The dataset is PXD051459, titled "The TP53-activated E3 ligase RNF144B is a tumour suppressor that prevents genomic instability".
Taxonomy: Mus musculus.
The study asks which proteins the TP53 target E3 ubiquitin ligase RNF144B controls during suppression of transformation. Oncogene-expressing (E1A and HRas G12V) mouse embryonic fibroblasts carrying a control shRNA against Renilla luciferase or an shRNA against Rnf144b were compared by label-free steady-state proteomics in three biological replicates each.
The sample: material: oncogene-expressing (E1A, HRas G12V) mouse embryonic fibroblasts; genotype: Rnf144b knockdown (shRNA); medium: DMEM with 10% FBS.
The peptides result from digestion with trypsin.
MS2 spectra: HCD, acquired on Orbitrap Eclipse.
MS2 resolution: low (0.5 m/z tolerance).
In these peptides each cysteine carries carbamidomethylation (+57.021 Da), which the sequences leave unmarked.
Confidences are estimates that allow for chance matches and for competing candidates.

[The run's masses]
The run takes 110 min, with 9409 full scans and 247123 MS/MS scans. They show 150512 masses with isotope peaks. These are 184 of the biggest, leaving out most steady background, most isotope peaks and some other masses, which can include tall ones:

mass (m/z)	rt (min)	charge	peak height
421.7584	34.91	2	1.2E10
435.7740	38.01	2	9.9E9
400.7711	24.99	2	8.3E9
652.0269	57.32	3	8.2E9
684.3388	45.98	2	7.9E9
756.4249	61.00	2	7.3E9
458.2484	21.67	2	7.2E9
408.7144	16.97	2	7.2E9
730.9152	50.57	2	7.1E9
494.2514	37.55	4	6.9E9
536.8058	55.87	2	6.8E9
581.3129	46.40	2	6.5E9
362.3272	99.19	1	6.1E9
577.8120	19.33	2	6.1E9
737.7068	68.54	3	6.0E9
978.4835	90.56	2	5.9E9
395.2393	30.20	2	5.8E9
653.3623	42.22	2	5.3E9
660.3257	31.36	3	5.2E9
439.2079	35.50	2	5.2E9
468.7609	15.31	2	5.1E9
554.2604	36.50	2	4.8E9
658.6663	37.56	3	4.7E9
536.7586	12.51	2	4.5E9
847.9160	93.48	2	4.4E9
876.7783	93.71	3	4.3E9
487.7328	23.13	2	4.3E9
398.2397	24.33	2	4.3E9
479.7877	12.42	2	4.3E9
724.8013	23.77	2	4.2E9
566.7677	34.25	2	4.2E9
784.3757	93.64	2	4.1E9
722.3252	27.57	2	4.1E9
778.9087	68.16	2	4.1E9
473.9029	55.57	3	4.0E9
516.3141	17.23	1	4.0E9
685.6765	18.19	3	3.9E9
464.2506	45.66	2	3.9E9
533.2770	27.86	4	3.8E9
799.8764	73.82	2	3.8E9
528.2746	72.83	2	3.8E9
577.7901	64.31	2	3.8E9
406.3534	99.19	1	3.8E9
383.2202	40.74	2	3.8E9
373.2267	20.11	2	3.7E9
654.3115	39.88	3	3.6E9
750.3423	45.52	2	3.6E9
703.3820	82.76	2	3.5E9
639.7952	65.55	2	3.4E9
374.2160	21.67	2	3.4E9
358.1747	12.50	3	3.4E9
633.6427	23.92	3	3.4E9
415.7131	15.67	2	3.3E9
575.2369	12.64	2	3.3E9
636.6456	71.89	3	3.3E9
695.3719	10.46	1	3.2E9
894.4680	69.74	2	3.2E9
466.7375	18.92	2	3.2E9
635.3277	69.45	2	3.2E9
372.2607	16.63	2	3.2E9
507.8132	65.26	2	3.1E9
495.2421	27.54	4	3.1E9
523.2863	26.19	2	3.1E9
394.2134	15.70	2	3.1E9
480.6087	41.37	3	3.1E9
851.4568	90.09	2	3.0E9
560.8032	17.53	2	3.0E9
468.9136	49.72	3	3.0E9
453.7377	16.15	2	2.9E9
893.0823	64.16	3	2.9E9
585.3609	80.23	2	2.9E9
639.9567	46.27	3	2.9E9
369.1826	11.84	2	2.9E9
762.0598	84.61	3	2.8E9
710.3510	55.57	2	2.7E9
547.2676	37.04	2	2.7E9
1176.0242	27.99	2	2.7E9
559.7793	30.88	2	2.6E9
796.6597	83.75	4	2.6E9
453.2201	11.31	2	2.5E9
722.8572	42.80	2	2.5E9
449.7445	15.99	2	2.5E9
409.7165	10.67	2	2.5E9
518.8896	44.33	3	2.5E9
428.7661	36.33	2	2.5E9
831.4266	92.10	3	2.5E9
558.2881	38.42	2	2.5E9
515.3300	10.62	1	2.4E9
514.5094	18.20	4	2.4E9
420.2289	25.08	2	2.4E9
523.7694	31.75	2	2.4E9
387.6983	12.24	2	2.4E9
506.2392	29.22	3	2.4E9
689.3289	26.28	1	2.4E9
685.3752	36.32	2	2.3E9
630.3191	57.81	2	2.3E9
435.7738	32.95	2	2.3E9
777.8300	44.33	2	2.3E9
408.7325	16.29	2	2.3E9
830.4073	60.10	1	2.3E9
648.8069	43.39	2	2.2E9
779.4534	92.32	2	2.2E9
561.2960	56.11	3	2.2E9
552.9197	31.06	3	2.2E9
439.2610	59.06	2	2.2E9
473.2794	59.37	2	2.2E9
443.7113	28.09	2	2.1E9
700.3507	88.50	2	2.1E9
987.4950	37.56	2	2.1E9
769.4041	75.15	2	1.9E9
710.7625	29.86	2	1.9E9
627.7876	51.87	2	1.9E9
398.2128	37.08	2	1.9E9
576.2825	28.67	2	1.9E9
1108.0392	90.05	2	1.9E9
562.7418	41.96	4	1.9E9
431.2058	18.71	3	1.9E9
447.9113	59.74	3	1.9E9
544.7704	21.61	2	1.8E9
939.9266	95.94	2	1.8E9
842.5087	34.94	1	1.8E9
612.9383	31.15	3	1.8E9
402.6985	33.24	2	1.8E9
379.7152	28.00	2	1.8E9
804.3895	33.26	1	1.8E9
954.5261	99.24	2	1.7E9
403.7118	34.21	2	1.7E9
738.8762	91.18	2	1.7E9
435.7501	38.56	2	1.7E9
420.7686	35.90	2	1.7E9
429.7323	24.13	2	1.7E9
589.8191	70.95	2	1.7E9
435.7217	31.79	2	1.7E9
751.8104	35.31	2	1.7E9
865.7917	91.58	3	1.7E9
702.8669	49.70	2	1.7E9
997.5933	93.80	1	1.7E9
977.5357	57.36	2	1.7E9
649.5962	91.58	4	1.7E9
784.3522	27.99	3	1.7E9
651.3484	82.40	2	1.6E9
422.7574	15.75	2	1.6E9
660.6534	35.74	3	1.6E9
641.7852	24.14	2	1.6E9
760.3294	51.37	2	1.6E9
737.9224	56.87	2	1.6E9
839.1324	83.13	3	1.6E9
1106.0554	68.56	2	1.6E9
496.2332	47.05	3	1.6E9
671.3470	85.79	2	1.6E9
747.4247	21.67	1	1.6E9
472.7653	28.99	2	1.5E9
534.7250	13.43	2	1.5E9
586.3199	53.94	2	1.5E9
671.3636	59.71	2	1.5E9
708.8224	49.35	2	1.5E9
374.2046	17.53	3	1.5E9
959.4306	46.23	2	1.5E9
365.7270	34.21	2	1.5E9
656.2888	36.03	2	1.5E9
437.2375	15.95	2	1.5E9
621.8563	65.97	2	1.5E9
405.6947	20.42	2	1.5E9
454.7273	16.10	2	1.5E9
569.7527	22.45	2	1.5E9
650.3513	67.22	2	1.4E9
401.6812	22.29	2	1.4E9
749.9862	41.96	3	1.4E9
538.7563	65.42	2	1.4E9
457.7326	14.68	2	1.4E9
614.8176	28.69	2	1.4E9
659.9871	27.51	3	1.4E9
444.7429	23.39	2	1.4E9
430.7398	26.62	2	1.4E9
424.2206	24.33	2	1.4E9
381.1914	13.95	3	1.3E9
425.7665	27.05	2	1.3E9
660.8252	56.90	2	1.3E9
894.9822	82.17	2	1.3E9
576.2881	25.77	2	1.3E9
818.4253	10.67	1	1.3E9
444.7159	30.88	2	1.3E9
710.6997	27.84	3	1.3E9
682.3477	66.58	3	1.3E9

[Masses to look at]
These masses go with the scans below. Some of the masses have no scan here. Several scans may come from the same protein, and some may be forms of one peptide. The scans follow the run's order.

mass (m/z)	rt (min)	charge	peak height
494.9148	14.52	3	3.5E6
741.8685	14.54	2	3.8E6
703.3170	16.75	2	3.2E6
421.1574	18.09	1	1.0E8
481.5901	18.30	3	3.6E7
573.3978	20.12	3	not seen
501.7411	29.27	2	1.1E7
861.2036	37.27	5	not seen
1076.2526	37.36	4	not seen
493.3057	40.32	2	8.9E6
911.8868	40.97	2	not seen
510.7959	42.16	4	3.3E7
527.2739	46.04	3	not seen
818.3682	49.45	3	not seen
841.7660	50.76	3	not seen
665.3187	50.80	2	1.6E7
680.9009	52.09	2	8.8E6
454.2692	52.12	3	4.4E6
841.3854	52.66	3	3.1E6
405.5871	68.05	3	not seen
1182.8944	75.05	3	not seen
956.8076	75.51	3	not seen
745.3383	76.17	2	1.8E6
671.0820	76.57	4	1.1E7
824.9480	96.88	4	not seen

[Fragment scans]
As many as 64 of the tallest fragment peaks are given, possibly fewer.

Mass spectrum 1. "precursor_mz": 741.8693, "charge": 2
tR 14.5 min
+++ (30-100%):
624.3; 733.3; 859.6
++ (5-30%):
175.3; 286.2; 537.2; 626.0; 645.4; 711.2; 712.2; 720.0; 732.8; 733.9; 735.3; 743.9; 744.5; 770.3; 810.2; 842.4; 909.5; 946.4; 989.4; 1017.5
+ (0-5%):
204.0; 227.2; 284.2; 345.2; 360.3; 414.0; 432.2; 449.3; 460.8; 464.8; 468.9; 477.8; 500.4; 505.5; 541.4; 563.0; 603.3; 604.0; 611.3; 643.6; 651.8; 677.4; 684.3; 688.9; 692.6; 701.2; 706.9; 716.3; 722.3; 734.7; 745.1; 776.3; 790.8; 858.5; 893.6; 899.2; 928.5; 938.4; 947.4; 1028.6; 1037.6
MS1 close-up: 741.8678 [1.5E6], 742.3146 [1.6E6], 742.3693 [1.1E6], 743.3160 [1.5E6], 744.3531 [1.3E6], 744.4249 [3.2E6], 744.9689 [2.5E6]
Ranked matches:
1. RSTTQVADSAYQR, probability 0.99
Source protein: Exocyst complex component 4 (Exoc4, O35382)
Fragment annotation: {"175.3": "y1", "227.2": "b2-NH3", "286.2": "y2-NH3", "345.2": "b3", "449.3": "y3-NH3", "537.2": "y4", "624.3": "y5", "722.3": "y6-NH3", "733.3": "precursor-H2O 2+", "744.5": "b7", "810.2": "y7", "842.4": "b8-NH3", "859.6": "b8", "909.5": "y8", "928.5": "b9-H2O", "946.4": "b9", "947.4": "b9 isotope", "1017.5": "b10", "1037.6": "y9"}

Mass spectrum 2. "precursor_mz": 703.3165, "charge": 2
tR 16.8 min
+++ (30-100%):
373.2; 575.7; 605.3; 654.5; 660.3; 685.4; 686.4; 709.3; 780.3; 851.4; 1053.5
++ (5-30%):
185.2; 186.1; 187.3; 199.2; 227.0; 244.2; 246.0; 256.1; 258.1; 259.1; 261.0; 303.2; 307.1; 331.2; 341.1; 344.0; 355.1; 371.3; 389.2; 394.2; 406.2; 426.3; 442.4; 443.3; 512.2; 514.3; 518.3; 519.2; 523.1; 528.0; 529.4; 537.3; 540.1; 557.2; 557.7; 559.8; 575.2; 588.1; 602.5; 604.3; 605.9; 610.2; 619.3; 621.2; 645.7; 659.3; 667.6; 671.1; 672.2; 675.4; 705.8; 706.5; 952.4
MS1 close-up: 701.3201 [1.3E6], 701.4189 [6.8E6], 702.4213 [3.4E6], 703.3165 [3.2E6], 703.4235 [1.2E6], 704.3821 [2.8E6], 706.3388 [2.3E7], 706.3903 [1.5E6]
Ranked matches:
1. APSPTTAAGEESCK, probability 0.99
Source protein: Microtubule cross-linking factor 2 (Mtcl2, E1U8D0)
Fragment annotation: {"256.1": "b3", "307.1": "y2", "394.2": "y3", "426.3": "a5 or y8 2+", "537.3": "b6-H2O", "575.7": "y11 2+", "619.3": "y12 2+", "709.3": "y6", "780.3": "y7", "851.4": "y8", "952.4": "y9", "1053.5": "y10"}

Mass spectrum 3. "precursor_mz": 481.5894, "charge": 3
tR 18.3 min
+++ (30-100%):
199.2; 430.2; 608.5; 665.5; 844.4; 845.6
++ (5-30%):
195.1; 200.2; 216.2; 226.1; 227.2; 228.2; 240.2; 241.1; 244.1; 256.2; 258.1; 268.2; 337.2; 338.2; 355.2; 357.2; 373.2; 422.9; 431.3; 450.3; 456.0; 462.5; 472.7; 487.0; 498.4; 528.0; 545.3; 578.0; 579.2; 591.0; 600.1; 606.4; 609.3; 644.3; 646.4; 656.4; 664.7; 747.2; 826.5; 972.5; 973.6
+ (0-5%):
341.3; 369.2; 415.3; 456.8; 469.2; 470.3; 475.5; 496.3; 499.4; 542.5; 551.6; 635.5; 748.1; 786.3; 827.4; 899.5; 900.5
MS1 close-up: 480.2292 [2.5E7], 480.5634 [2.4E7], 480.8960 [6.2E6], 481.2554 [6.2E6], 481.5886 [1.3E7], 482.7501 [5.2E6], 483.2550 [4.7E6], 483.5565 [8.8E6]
Ranked matches:
1. ILNEKPTTDGPEK at M+1, probability 0.90
Source protein: STE20-like serine/threonine-protein kinase (Slk, O54988)
Fragment annotation: {"199.2": "a2", "227.2": "b2", "258.1": "y2-H2O", "341.3": "b3", "355.2": "y3-H2O", "373.2": "y3", "422.9": "y8 2+", "430.2": "y4", "431.3": "y4 isotope", "487.0": "y9 2+", "545.3": "y5", "608.5": "y11 2+", "646.4": "y6", "664.7": "y12 2+", "844.4": "y8", "972.5": "y9"}

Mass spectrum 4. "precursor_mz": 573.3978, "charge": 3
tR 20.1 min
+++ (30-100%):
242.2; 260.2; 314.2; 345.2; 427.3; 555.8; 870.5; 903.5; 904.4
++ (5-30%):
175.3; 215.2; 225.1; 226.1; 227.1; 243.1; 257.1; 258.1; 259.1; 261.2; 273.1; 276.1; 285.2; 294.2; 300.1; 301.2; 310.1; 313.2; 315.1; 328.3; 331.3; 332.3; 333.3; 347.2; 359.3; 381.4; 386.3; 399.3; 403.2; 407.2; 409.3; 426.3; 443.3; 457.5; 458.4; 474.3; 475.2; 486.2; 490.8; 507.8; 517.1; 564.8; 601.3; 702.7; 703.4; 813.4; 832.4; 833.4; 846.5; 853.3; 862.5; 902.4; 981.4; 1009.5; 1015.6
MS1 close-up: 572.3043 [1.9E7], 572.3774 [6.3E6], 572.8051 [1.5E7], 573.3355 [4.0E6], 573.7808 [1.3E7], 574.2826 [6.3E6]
Ranked matches: no peptide assigned

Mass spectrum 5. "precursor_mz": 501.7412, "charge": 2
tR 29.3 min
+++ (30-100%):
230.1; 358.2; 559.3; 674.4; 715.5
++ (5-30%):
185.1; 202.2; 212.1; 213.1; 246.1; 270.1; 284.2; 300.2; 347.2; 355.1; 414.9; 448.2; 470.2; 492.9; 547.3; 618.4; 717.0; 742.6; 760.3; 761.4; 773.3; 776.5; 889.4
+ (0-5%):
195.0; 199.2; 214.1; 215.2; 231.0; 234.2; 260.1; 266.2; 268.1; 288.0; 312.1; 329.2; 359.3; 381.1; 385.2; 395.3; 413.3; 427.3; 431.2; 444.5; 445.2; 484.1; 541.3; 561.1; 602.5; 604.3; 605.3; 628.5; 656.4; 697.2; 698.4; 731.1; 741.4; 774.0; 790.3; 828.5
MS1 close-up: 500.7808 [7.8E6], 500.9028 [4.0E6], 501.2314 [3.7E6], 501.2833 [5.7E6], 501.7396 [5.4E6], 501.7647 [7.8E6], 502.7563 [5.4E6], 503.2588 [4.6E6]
Ranked matches:
1. DNVDPDSLK, probability 0.99
Source protein: Schlafen family member 9 (Slfn9, B1ARD6)
Fragment annotation: {"202.2": "a2", "212.1": "b2-H2O", "213.1": "b2-NH3", "230.1": "b2", "260.1": "y2", "312.1": "b3-NH3", "347.2": "y3", "445.2": "y4-NH3", "492.9": "precursor-H2O 2+", "559.3": "y5", "674.4": "y6", "773.3": "y7"}

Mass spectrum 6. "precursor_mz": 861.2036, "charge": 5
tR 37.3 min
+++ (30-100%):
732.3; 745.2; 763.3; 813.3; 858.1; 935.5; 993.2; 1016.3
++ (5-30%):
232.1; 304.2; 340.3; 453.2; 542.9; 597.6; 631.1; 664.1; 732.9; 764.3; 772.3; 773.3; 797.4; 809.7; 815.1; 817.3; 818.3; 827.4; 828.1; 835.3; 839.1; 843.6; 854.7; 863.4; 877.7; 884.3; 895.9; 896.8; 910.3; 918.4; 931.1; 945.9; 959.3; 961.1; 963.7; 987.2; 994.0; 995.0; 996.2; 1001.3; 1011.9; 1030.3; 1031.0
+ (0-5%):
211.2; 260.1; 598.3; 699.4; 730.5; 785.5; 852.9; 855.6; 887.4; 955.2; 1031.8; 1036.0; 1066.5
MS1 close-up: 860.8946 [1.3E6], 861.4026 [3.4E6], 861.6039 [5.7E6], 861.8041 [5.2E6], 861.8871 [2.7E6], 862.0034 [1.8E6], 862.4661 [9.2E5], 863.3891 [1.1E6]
Ranked matches:
1. [+42.0106]-AEPLLTEHQHQPQTSNCTGAAVVHEEHTSERPPSAEER, probability 0.90
Source protein: Protein HEXIM1 (Hexim1, Q8R409)
Fragment annotation: {"304.2": "y2", "340.3": "b3", "453.2": "b4", "664.1": "b11 2+", "763.3": "y13 2+", "785.5": "y7", "884.3": "y24 3+", "895.9": "y15 2+", "993.2": "y27 3+", "995.0": "y17 2+"}

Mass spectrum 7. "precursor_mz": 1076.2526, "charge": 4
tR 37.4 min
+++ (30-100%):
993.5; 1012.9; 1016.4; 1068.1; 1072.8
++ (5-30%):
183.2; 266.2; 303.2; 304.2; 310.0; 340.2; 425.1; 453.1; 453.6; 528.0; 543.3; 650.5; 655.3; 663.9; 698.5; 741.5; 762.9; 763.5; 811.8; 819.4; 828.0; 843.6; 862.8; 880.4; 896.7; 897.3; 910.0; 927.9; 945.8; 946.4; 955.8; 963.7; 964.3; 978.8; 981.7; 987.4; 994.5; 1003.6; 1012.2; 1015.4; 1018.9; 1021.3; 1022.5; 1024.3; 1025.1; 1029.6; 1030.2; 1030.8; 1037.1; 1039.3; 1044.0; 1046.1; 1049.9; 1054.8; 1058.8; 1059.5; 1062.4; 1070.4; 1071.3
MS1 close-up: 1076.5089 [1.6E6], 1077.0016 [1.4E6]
The same neutral mass as scan 6, at another charge and at about the same time. Shared peaks include that scan's b3, b4, b11 2+, y2 and y13 2+.
Ranked matches:
1. [+42.0106]-AEPLLTEHQHQPQTSNCTGAAVVHEEHTSERPPSAEER, probability 0.90
Source protein: Protein HEXIM1 (Hexim1, Q8R409)
Fragment annotation: {"304.2": "y2", "340.2": "b3", "453.1": "b4", "663.9": "b11 2+", "698.5": "y12 2+", "762.9": "y13 2+", "1030.8": "y18 2+", "1070.4": "y9", "1071.3": "y9 isotope"}

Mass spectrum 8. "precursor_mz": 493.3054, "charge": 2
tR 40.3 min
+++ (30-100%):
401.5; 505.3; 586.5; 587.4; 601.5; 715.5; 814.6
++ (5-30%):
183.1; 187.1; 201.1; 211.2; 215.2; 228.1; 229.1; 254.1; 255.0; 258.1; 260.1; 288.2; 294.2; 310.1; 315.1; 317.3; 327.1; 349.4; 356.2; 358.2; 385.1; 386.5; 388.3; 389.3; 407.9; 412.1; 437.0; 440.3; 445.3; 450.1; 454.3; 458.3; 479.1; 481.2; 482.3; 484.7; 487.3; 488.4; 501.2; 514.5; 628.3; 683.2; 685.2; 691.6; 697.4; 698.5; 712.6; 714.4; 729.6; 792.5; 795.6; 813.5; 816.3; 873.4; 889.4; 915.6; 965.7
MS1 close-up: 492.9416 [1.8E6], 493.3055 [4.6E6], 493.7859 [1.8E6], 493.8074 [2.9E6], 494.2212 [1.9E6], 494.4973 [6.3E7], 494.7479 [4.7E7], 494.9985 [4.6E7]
Ranked matches:
1. LSSPSLLIR, probability 0.99
Source protein: Small ribosomal subunit protein uS5 (Gm10653, Q3V2B9)
Fragment annotation: {"183.1": "b2-H2O", "201.1": "b2", "260.1": "a3", "288.2": "b3 or y2", "401.5": "y3", "437.0": "y8 2+", "454.3": "b5-H2O", "484.7": "precursor-H2O 2+", "514.5": "y4", "601.5": "y5", "698.5": "y6 or b7"}

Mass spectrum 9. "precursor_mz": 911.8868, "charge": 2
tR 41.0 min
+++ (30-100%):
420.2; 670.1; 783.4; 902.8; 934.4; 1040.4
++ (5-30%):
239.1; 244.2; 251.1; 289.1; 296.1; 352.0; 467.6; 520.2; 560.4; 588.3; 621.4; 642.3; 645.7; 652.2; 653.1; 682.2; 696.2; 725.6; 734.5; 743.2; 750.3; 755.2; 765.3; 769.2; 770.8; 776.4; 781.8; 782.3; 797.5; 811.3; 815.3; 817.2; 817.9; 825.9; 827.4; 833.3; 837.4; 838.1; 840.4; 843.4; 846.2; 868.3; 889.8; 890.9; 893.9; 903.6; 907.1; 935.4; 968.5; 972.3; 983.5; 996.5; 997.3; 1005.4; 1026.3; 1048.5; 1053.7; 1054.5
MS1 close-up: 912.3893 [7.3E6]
Ranked matches:
1. STAGDTHLGGEDFDNRM, probability 0.99
Source protein: Heat shock cognate 71 kDa protein (Hspa8, P63017) (or a close relative)
Fragment annotation: {"420.2": "y3", "642.3": "a7", "652.2": "b7-H2O", "670.1": "b7", "682.2": "y5", "765.3": "b8-H2O", "782.3": "y14 2+", "783.4": "b8", "797.5": "y6", "817.9": "y15 2+", "840.4": "b9", "868.3": "y16 2+", "902.8": "precursor-H2O 2+", "983.5": "y8", "1026.3": "b11", "1040.4": "y9"}

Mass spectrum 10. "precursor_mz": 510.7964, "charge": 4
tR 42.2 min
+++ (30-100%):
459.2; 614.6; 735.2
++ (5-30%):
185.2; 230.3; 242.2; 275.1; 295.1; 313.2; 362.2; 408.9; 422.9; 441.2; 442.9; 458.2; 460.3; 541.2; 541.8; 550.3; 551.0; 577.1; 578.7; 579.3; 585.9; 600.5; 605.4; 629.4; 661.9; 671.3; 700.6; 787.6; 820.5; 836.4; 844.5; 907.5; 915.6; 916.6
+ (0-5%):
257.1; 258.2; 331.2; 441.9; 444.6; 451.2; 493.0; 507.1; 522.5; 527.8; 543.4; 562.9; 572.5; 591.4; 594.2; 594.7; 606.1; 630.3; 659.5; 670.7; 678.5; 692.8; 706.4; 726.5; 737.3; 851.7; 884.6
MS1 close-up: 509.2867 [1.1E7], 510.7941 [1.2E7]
Ranked matches:
1. LKPPTLIHGQAPSAGLPSQK, probability 0.99
Source protein: Ran-binding protein 3 (Ranbp3, Q9CT10)
Fragment annotation: {"230.3": "y4 2+", "242.2": "b2", "258.2": "y2-NH3", "275.1": "y2", "362.2": "y3", "441.2": "y4-H2O", "459.2": "y4", "460.3": "y4 isotope", "543.4": "b10 2+", "572.5": "y5", "579.3": "b11 2+", "600.5": "y18 3+", "629.4": "y6", "661.9": "b13-H2O 2+", "700.6": "y7", "706.4": "b14 2+", "735.2": "b15 2+", "787.6": "y8", "884.6": "y9"}

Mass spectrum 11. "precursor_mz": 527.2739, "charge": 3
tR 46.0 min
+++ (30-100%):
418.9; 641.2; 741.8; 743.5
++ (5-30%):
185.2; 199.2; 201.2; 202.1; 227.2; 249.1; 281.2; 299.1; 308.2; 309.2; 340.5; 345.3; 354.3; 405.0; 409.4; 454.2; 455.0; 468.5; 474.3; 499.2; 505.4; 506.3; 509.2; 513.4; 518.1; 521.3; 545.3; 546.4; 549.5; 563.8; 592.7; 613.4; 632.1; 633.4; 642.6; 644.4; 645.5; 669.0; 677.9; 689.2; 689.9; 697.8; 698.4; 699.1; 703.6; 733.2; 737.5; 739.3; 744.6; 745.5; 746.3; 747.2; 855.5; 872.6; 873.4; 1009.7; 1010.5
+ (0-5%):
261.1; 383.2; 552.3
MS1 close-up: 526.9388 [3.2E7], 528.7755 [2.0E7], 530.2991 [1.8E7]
Ranked matches: no reliable match

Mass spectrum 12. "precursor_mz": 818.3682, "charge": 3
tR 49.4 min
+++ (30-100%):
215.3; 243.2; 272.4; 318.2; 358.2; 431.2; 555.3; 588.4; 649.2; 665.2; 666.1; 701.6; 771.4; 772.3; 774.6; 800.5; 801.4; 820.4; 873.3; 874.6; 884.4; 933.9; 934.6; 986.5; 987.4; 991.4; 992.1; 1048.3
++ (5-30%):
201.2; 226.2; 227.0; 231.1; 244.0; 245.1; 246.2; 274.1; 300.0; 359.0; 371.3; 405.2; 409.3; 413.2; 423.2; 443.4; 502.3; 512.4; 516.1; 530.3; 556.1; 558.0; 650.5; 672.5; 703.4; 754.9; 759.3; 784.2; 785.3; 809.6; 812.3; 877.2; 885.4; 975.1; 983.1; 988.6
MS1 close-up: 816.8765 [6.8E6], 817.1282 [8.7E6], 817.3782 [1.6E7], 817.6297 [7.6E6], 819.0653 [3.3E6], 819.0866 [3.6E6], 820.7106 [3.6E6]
Ranked matches:
1. IEDIDNEDRENPQLCSDYVK at M+1, probability 0.85
2. IEDIDN[+0.9840]EDRENPQLCSDYVK, probability 0.10
Source protein: G2/mitotic-specific cyclin-B2 (Ccnb2, P30276)
Fragment annotation (top candidate): {"215.3": "a2", "243.2": "b2", "246.2": "y2", "358.2": "b3", "359.0": "b3 isotope", "409.3": "y3", "555.3": "y9 2+", "672.5": "b11 2+", "754.9": "y12 2+", "771.4": "y6", "785.3": "b13 2+", "877.2": "y14 2+", "884.4": "y7", "885.4": "y7 isotope", "933.9": "y15 2+", "991.4": "y16 2+", "1048.3": "y17 2+"}

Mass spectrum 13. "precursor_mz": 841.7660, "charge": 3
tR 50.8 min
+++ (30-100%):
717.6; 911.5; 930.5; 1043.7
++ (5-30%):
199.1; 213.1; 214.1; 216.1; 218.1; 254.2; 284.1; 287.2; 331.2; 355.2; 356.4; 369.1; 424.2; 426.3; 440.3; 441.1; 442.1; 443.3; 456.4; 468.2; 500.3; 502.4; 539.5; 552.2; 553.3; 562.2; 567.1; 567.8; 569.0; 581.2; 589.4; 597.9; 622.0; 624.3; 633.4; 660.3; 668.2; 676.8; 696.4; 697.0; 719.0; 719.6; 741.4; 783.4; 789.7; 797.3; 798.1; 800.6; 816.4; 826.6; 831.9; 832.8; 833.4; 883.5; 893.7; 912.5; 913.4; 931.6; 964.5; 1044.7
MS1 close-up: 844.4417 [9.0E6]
Ranked matches:
1. RPDVVESQPDAASQLNVGASGNLAK, probability 0.99
Source protein: Methionine adenosyltransferase 2 subunit beta (Mat2b, Q99LB6)
Fragment annotation: {"218.1": "y2", "254.2": "b2", "331.2": "y3", "369.1": "b3", "440.3": "a4", "456.4": "b8 2+", "468.2": "b4", "502.4": "y5", "589.4": "y6", "597.9": "b11 2+", "633.4": "b12 2+", "660.3": "y7", "676.8": "b13 2+", "696.4": "b6", "717.6": "y8", "783.4": "b7", "797.3": "b15 2+", "816.4": "y9", "883.5": "a8", "911.5": "b8", "912.5": "b8 isotope", "930.5": "y10", "931.6": "y10 isotope", "1043.7": "y11", "1044.7": "y11 isotope"}

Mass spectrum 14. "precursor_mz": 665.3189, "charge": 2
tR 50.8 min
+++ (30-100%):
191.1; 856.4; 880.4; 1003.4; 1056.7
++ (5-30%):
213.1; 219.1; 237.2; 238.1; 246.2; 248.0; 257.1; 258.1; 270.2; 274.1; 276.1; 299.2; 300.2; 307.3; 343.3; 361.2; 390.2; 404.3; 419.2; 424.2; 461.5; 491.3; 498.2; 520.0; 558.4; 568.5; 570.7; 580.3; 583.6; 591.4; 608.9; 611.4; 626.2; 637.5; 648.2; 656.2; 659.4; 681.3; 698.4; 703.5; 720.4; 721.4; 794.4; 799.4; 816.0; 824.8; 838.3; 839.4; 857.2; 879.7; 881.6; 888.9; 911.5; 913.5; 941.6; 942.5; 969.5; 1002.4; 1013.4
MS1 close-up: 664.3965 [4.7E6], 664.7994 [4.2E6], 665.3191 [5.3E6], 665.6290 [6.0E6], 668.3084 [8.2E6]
Ranked matches:
1. ICSLGTSLYCR, probability 0.99
Source protein: Schlafen family member 9 (Slfn9, B1ARD6)
Fragment annotation: {"246.2": "a2", "274.1": "b2", "343.3": "b3-H2O", "361.2": "b3", "498.2": "y3", "608.9": "y10 2+", "611.4": "y4", "656.2": "precursor-H2O 2+", "681.3": "y5-NH3", "698.4": "y5", "799.4": "y6", "856.4": "y7", "969.5": "y8", "1056.7": "y9"}

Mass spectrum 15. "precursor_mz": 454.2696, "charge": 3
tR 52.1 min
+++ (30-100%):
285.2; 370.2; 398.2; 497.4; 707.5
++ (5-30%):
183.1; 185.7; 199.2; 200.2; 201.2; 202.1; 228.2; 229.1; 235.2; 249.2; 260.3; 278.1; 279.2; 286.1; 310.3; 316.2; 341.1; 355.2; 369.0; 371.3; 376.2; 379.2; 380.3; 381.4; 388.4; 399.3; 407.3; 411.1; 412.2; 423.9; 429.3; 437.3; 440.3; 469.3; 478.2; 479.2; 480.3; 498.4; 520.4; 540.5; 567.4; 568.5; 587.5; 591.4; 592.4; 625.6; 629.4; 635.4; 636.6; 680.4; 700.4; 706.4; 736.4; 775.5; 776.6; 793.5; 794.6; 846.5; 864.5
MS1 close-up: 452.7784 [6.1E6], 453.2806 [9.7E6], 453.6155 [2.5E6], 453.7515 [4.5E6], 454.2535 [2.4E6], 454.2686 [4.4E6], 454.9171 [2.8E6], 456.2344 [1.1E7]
Ranked matches:
1. RQIVAGTN[+0.9840]LFIK, probability 0.99
Source protein: Cystatin-B (Cstb, Q62426)
Fragment annotation: {"249.2": "b4 2+", "260.3": "y2", "285.2": "b2", "369.0": "y6 2+", "370.2": "a3", "388.4": "y7-H2O 2+", "398.2": "b3", "399.3": "b3 isotope", "407.3": "y3", "497.4": "b4", "498.4": "b4 isotope", "520.4": "y4", "568.5": "b5", "635.4": "y5", "636.6": "y5 isotope", "736.4": "y6", "775.5": "y7-H2O", "776.6": "y7-H2O isotope", "793.5": "y7", "794.6": "y7 isotope", "846.5": "y8-H2O", "864.5": "y8"}

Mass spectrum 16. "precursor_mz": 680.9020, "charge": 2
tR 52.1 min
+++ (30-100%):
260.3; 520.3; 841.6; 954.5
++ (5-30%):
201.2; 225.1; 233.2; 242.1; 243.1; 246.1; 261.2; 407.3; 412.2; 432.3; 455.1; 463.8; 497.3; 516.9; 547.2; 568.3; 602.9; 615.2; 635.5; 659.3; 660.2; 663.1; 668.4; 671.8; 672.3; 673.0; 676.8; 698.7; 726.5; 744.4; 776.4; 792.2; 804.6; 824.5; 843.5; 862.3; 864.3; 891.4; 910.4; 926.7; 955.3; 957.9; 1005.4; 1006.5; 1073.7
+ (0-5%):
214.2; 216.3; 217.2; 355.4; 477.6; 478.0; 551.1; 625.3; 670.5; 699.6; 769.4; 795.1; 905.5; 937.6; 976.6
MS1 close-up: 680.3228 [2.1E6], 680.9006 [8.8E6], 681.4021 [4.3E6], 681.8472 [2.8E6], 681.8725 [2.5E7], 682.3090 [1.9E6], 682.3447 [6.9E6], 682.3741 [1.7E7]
The same neutral mass as scan 15, in a different charge state and at about the same time. Recurring here: scan 15's b4, b5, y2, y3, y4 and y5.
Ranked matches:
1. RQIVAGTN[+0.9840]LFIK, probability 0.99
Source protein: Cystatin-B (Cstb, Q62426)
Fragment annotation: {"242.1": "y2-H2O", "260.3": "y2", "407.3": "y3", "497.3": "b4", "520.3": "y4", "568.3": "b5", "602.9": "y11 2+", "625.3": "b6", "635.5": "y5", "671.8": "precursor-H2O 2+", "726.5": "b7", "776.4": "y7-NH3", "824.5": "b8-NH3", "841.6": "b8", "937.6": "b9-NH3", "954.5": "b9", "955.3": "b9 isotope"}

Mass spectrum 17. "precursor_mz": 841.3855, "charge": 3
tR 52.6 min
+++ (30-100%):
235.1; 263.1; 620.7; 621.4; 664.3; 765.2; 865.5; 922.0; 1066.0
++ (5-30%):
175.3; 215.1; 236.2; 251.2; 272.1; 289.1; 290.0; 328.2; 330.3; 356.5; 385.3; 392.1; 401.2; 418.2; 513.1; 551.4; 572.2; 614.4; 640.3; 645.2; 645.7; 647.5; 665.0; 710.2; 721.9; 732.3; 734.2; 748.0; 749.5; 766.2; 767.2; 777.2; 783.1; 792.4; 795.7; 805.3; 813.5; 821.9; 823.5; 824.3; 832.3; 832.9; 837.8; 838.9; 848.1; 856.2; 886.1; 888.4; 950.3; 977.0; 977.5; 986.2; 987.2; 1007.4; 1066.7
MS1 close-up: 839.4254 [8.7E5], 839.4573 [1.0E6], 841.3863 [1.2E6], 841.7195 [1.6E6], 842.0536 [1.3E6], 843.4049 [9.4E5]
Ranked matches:
1. DFECQLSLSDSPPHCRPVYSK, probability 0.99
Source protein: Schlafen family member 9 (Slfn9, B1ARD6)
Fragment annotation: {"235.1": "a2", "263.1": "b2", "392.1": "b3", "620.7": "y10 2+", "664.3": "y11 2+", "721.9": "y12 2+", "749.5": "y6", "765.2": "y13 2+", "821.9": "y14 2+", "865.5": "y15 2+", "922.0": "y16 2+", "986.2": "y17 2+", "1066.0": "y18 2+"}

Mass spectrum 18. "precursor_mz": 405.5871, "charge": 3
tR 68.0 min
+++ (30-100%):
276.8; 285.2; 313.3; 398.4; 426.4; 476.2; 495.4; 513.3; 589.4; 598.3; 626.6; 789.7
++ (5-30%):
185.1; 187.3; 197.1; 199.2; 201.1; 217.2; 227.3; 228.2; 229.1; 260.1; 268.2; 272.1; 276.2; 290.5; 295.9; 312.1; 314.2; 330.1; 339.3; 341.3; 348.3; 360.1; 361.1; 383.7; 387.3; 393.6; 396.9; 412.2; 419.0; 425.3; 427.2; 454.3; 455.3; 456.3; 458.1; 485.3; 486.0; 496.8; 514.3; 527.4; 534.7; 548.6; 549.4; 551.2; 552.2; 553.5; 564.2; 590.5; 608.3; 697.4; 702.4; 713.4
Ranked matches:
1. RGVLSLIDTLK, probability 0.99
Source protein: Amyloid beta precursor protein binding family B member 2 (Apbb2, Q9DBR4)
Fragment annotation: {"197.1": "b2-NH3", "260.1": "y2", "285.2": "a3", "313.3": "b3", "361.1": "y3 or b7-H2O 2+", "419.0": "b8-H2O 2+", "426.4": "b4", "427.2": "b4 isotope", "476.2": "y4", "513.3": "b5", "514.3": "b5 isotope", "589.4": "y5", "590.5": "y5 isotope", "626.6": "b6", "702.4": "y6", "789.7": "y7"}

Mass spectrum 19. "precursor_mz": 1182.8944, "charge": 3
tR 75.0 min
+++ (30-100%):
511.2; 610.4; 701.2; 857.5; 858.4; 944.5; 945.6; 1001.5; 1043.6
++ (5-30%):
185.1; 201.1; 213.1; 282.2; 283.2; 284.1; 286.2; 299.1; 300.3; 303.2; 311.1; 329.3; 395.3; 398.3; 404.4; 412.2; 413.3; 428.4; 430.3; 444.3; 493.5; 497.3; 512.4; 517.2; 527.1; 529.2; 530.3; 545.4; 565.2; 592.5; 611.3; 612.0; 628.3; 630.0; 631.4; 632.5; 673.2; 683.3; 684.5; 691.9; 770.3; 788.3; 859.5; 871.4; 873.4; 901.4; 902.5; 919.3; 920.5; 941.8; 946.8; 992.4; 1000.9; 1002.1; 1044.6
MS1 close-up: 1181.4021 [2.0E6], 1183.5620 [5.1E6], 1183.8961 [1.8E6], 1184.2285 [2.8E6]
Ranked matches:
1. VLSQTVPSSGTN[+0.9840]GVSMPADCTGPATSVSPENLTQR, probability 0.80
2. VLSQTVPSSGTNGVSMPADCTGPATSVSPEN[+0.9840]LTQR, probability 0.05
Source protein: Ran-binding protein 3 (Ranbp3, Q9CT10)
Fragment annotation (top candidate): {"185.1": "a2", "213.1": "b2", "282.2": "b3-H2O", "286.2": "y2-NH3", "303.2": "y2", "404.4": "y3", "428.4": "b4", "511.2": "b5-H2O", "517.2": "y4", "529.2": "b5", "610.4": "b6-H2O", "611.3": "b6-H2O isotope", "628.3": "b6", "631.4": "y5", "857.5": "y7", "944.5": "y8", "1000.9": "y19 2+", "1043.6": "y9", "1044.6": "y9 isotope"}

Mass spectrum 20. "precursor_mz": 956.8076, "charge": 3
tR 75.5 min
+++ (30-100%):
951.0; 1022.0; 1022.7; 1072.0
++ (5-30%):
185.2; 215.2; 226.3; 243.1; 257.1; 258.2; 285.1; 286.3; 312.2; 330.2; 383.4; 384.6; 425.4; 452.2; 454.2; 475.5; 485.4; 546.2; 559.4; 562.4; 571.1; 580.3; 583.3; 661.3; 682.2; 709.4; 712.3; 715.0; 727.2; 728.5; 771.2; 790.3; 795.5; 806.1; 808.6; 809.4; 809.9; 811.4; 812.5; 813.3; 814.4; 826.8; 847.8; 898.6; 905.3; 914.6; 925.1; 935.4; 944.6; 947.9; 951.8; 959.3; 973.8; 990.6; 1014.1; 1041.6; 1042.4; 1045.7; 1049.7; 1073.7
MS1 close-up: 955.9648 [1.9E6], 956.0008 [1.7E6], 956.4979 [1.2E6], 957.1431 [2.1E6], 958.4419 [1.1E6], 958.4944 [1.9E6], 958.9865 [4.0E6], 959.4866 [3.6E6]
Ranked matches:
1. ELSIHFVPGCCQLVEEEVNIPSRR, probability 0.99
Source protein: Methionine adenosyltransferase 2 subunit beta (Mat2b, Q99LB6)
Fragment annotation: {"215.2": "a2", "243.1": "b2", "258.2": "y4 2+", "312.2": "b3-H2O", "330.2": "b3", "562.4": "b5-H2O", "580.3": "b5", "709.4": "b6-H2O", "727.2": "b6", "808.6": "b7-H2O", "809.9": "y20 3+", "951.0": "precursor-H2O 3+", "1022.0": "y17 2+", "1072.0": "y18 2+"}

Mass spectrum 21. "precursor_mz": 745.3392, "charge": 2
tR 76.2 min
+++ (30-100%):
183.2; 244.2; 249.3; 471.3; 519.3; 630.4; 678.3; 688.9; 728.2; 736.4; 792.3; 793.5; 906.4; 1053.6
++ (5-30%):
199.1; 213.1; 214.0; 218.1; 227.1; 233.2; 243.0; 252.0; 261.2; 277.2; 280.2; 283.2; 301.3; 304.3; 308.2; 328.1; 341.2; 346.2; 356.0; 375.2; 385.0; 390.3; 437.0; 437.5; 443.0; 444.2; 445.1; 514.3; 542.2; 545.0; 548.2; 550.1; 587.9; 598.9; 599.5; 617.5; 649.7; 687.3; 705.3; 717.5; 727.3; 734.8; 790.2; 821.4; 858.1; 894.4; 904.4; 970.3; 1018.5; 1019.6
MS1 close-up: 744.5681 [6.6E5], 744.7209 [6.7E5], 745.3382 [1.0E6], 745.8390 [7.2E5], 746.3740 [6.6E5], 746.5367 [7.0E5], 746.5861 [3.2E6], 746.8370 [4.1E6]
Ranked matches:
1. LYCFLDTDSMPK, probability 0.99
Source protein: Unconventional myosin-X (Myo10, F8VQB6)
Fragment annotation: {"244.2": "y2", "249.3": "a2", "277.2": "b2", "375.2": "y3", "444.2": "y4-H2O", "678.3": "y6", "688.9": "y11 2+", "736.4": "precursor-H2O 2+", "793.5": "y7", "906.4": "y8", "1053.6": "y9"}

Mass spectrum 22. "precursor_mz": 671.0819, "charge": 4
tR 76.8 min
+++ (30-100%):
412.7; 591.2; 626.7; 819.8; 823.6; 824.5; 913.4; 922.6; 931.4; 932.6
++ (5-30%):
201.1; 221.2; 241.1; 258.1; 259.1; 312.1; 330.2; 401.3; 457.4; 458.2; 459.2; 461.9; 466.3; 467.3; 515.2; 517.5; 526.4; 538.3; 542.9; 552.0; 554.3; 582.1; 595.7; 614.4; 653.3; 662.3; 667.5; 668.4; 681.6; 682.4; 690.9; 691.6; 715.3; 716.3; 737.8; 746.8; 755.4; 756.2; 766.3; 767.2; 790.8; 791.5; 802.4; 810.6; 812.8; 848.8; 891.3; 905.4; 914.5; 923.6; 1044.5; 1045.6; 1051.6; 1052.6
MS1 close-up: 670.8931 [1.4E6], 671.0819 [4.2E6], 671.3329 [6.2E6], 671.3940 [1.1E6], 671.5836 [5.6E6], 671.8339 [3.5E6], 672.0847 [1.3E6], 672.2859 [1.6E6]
Ranked matches:
1. TFEHVTSEIGAEEAEEVGVEHLLR, probability 0.99
Source protein: 26S proteasome non-ATPase regulatory subunit 7 (Psmd7, P26516)
Fragment annotation: {"221.2": "a2", "258.1": "b4 2+", "401.3": "y3", "412.7": "y7 2+", "461.9": "y8 2+", "466.3": "b8 2+", "515.2": "b4", "526.4": "y9 2+", "538.3": "y4", "591.2": "y10 2+", "614.4": "b5", "626.7": "y11 2+", "667.5": "y5", "668.4": "y5 isotope", "690.9": "y12 2+", "715.3": "b6", "755.4": "y13 2+", "766.3": "y6", "802.4": "b7", "819.8": "y15 2+", "823.6": "y7", "824.5": "y7 isotope", "913.4": "b8-H2O", "914.5": "b8-H2O isotope", "922.6": "y8", "923.6": "y8 isotope", "931.4": "b8", "1044.5": "b9", "1045.6": "b9 isotope", "1051.6": "y9", "1052.6": "y9 isotope"}

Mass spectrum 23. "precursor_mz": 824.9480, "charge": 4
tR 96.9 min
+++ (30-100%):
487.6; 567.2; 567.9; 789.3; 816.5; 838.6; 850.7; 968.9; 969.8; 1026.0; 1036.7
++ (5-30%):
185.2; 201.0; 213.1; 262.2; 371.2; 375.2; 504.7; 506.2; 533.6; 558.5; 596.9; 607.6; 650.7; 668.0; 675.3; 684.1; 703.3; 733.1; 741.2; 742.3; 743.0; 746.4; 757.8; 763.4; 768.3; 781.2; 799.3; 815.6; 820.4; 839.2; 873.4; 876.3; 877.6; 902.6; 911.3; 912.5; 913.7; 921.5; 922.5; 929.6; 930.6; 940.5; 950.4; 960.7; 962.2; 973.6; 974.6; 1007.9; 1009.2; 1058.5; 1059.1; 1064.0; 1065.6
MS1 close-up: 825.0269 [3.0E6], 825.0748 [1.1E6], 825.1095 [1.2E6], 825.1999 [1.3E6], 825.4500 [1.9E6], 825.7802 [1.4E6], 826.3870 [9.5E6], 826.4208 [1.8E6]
Ranked matches:
1. LPINHQIIYQLQDVFNLLPDASLQEFVK at M+1, probability 0.80
Source protein: 26S proteasome non-ATPase regulatory subunit 7 (Psmd7, P26516), if the peptide is right
Fragment annotation: {"375.2": "y3-H2O", "567.2": "y10 2+", "703.3": "b6", "746.4": "y6-NH3", "763.4": "y6", "789.3": "b13 2+", "816.5": "b7", "820.4": "precursor-H2O 4+", "838.6": "b14 2+", "850.7": "y7", "921.5": "y8", "929.6": "b8", "930.6": "b8 isotope", "968.9": "b16 2+", "1026.0": "b17 2+", "1036.7": "y9"}

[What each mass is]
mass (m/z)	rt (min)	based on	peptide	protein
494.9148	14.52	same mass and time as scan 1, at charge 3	RSTTQVADSAYQR	Exoc4
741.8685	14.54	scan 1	RSTTQVADSAYQR	Exoc4
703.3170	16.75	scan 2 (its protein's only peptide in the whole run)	APSPTTAAGEESCK	Mtcl2 (rests on one peptide)
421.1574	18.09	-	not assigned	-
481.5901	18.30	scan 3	ILNEKPTTDGPEK at M+1	Slk
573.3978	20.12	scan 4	not assigned	-
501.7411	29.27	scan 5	DNVDPDSLK	Slfn9
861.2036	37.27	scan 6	[+42.0106]-AEPLLTEHQHQPQTSNCTGAAVVHEEHTSERPPSAEER	Hexim1
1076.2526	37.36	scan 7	[+42.0106]-AEPLLTEHQHQPQTSNCTGAAVVHEEHTSERPPSAEER	Hexim1
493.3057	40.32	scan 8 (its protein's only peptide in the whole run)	LSSPSLLIR	Small ribosomal subunit protein uS5 (Q3V2B9) (rests on one peptide)
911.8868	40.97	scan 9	STAGDTHLGGEDFDNRM	Hspa8 (or a close relative)
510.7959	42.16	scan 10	LKPPTLIHGQAPSAGLPSQK	Ranbp3
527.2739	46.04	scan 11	not assigned	-
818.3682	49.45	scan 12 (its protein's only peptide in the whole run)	IEDIDNEDRENPQLCSDYVK at M+1	Ccnb2 (rests on one peptide)
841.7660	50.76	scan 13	RPDVVESQPDAASQLNVGASGNLAK	Mat2b
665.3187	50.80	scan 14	ICSLGTSLYCR	Slfn9
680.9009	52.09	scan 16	RQIVAGTN[+0.9840]LFIK	Cstb
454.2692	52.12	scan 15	RQIVAGTN[+0.9840]LFIK	Cstb
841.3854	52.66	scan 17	DFECQLSLSDSPPHCRPVYSK	Slfn9
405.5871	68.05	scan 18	RGVLSLIDTLK	Apbb2
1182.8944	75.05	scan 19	VLSQTVPSSGTN[+0.9840]GVSMPADCTGPATSVSPENLTQR (site uncertain)	Ranbp3
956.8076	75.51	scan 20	ELSIHFVPGCCQLVEEEVNIPSRR	Mat2b
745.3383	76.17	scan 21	LYCFLDTDSMPK	Myo10
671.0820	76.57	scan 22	TFEHVTSEIGAEEAEEVGVEHLLR	Psmd7
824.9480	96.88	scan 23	LPINHQIIYQLQDVFNLLPDASLQEFVK at M+1 (uncertain)	Psmd7, if the peptide is right

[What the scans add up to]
- Scans 5, 14 and 17: 3 peptides of Schlafen family member 9 (Slfn9, B1ARD6). These scans cover residues 124-134, 258-266 and 364-384 of its 910 residues.
- Scans 10 and 19: 2 peptides of Ran-binding protein 3 (Ranbp3, Q9CT10). These scans cover residues 71-90 and 111-145 of its 491 residues.
- Scans 13 and 20: 2 peptides of Methionine adenosyltransferase 2 subunit beta (Mat2b, Q99LB6). These scans cover residues 7-30 and 98-122 of its 334 residues.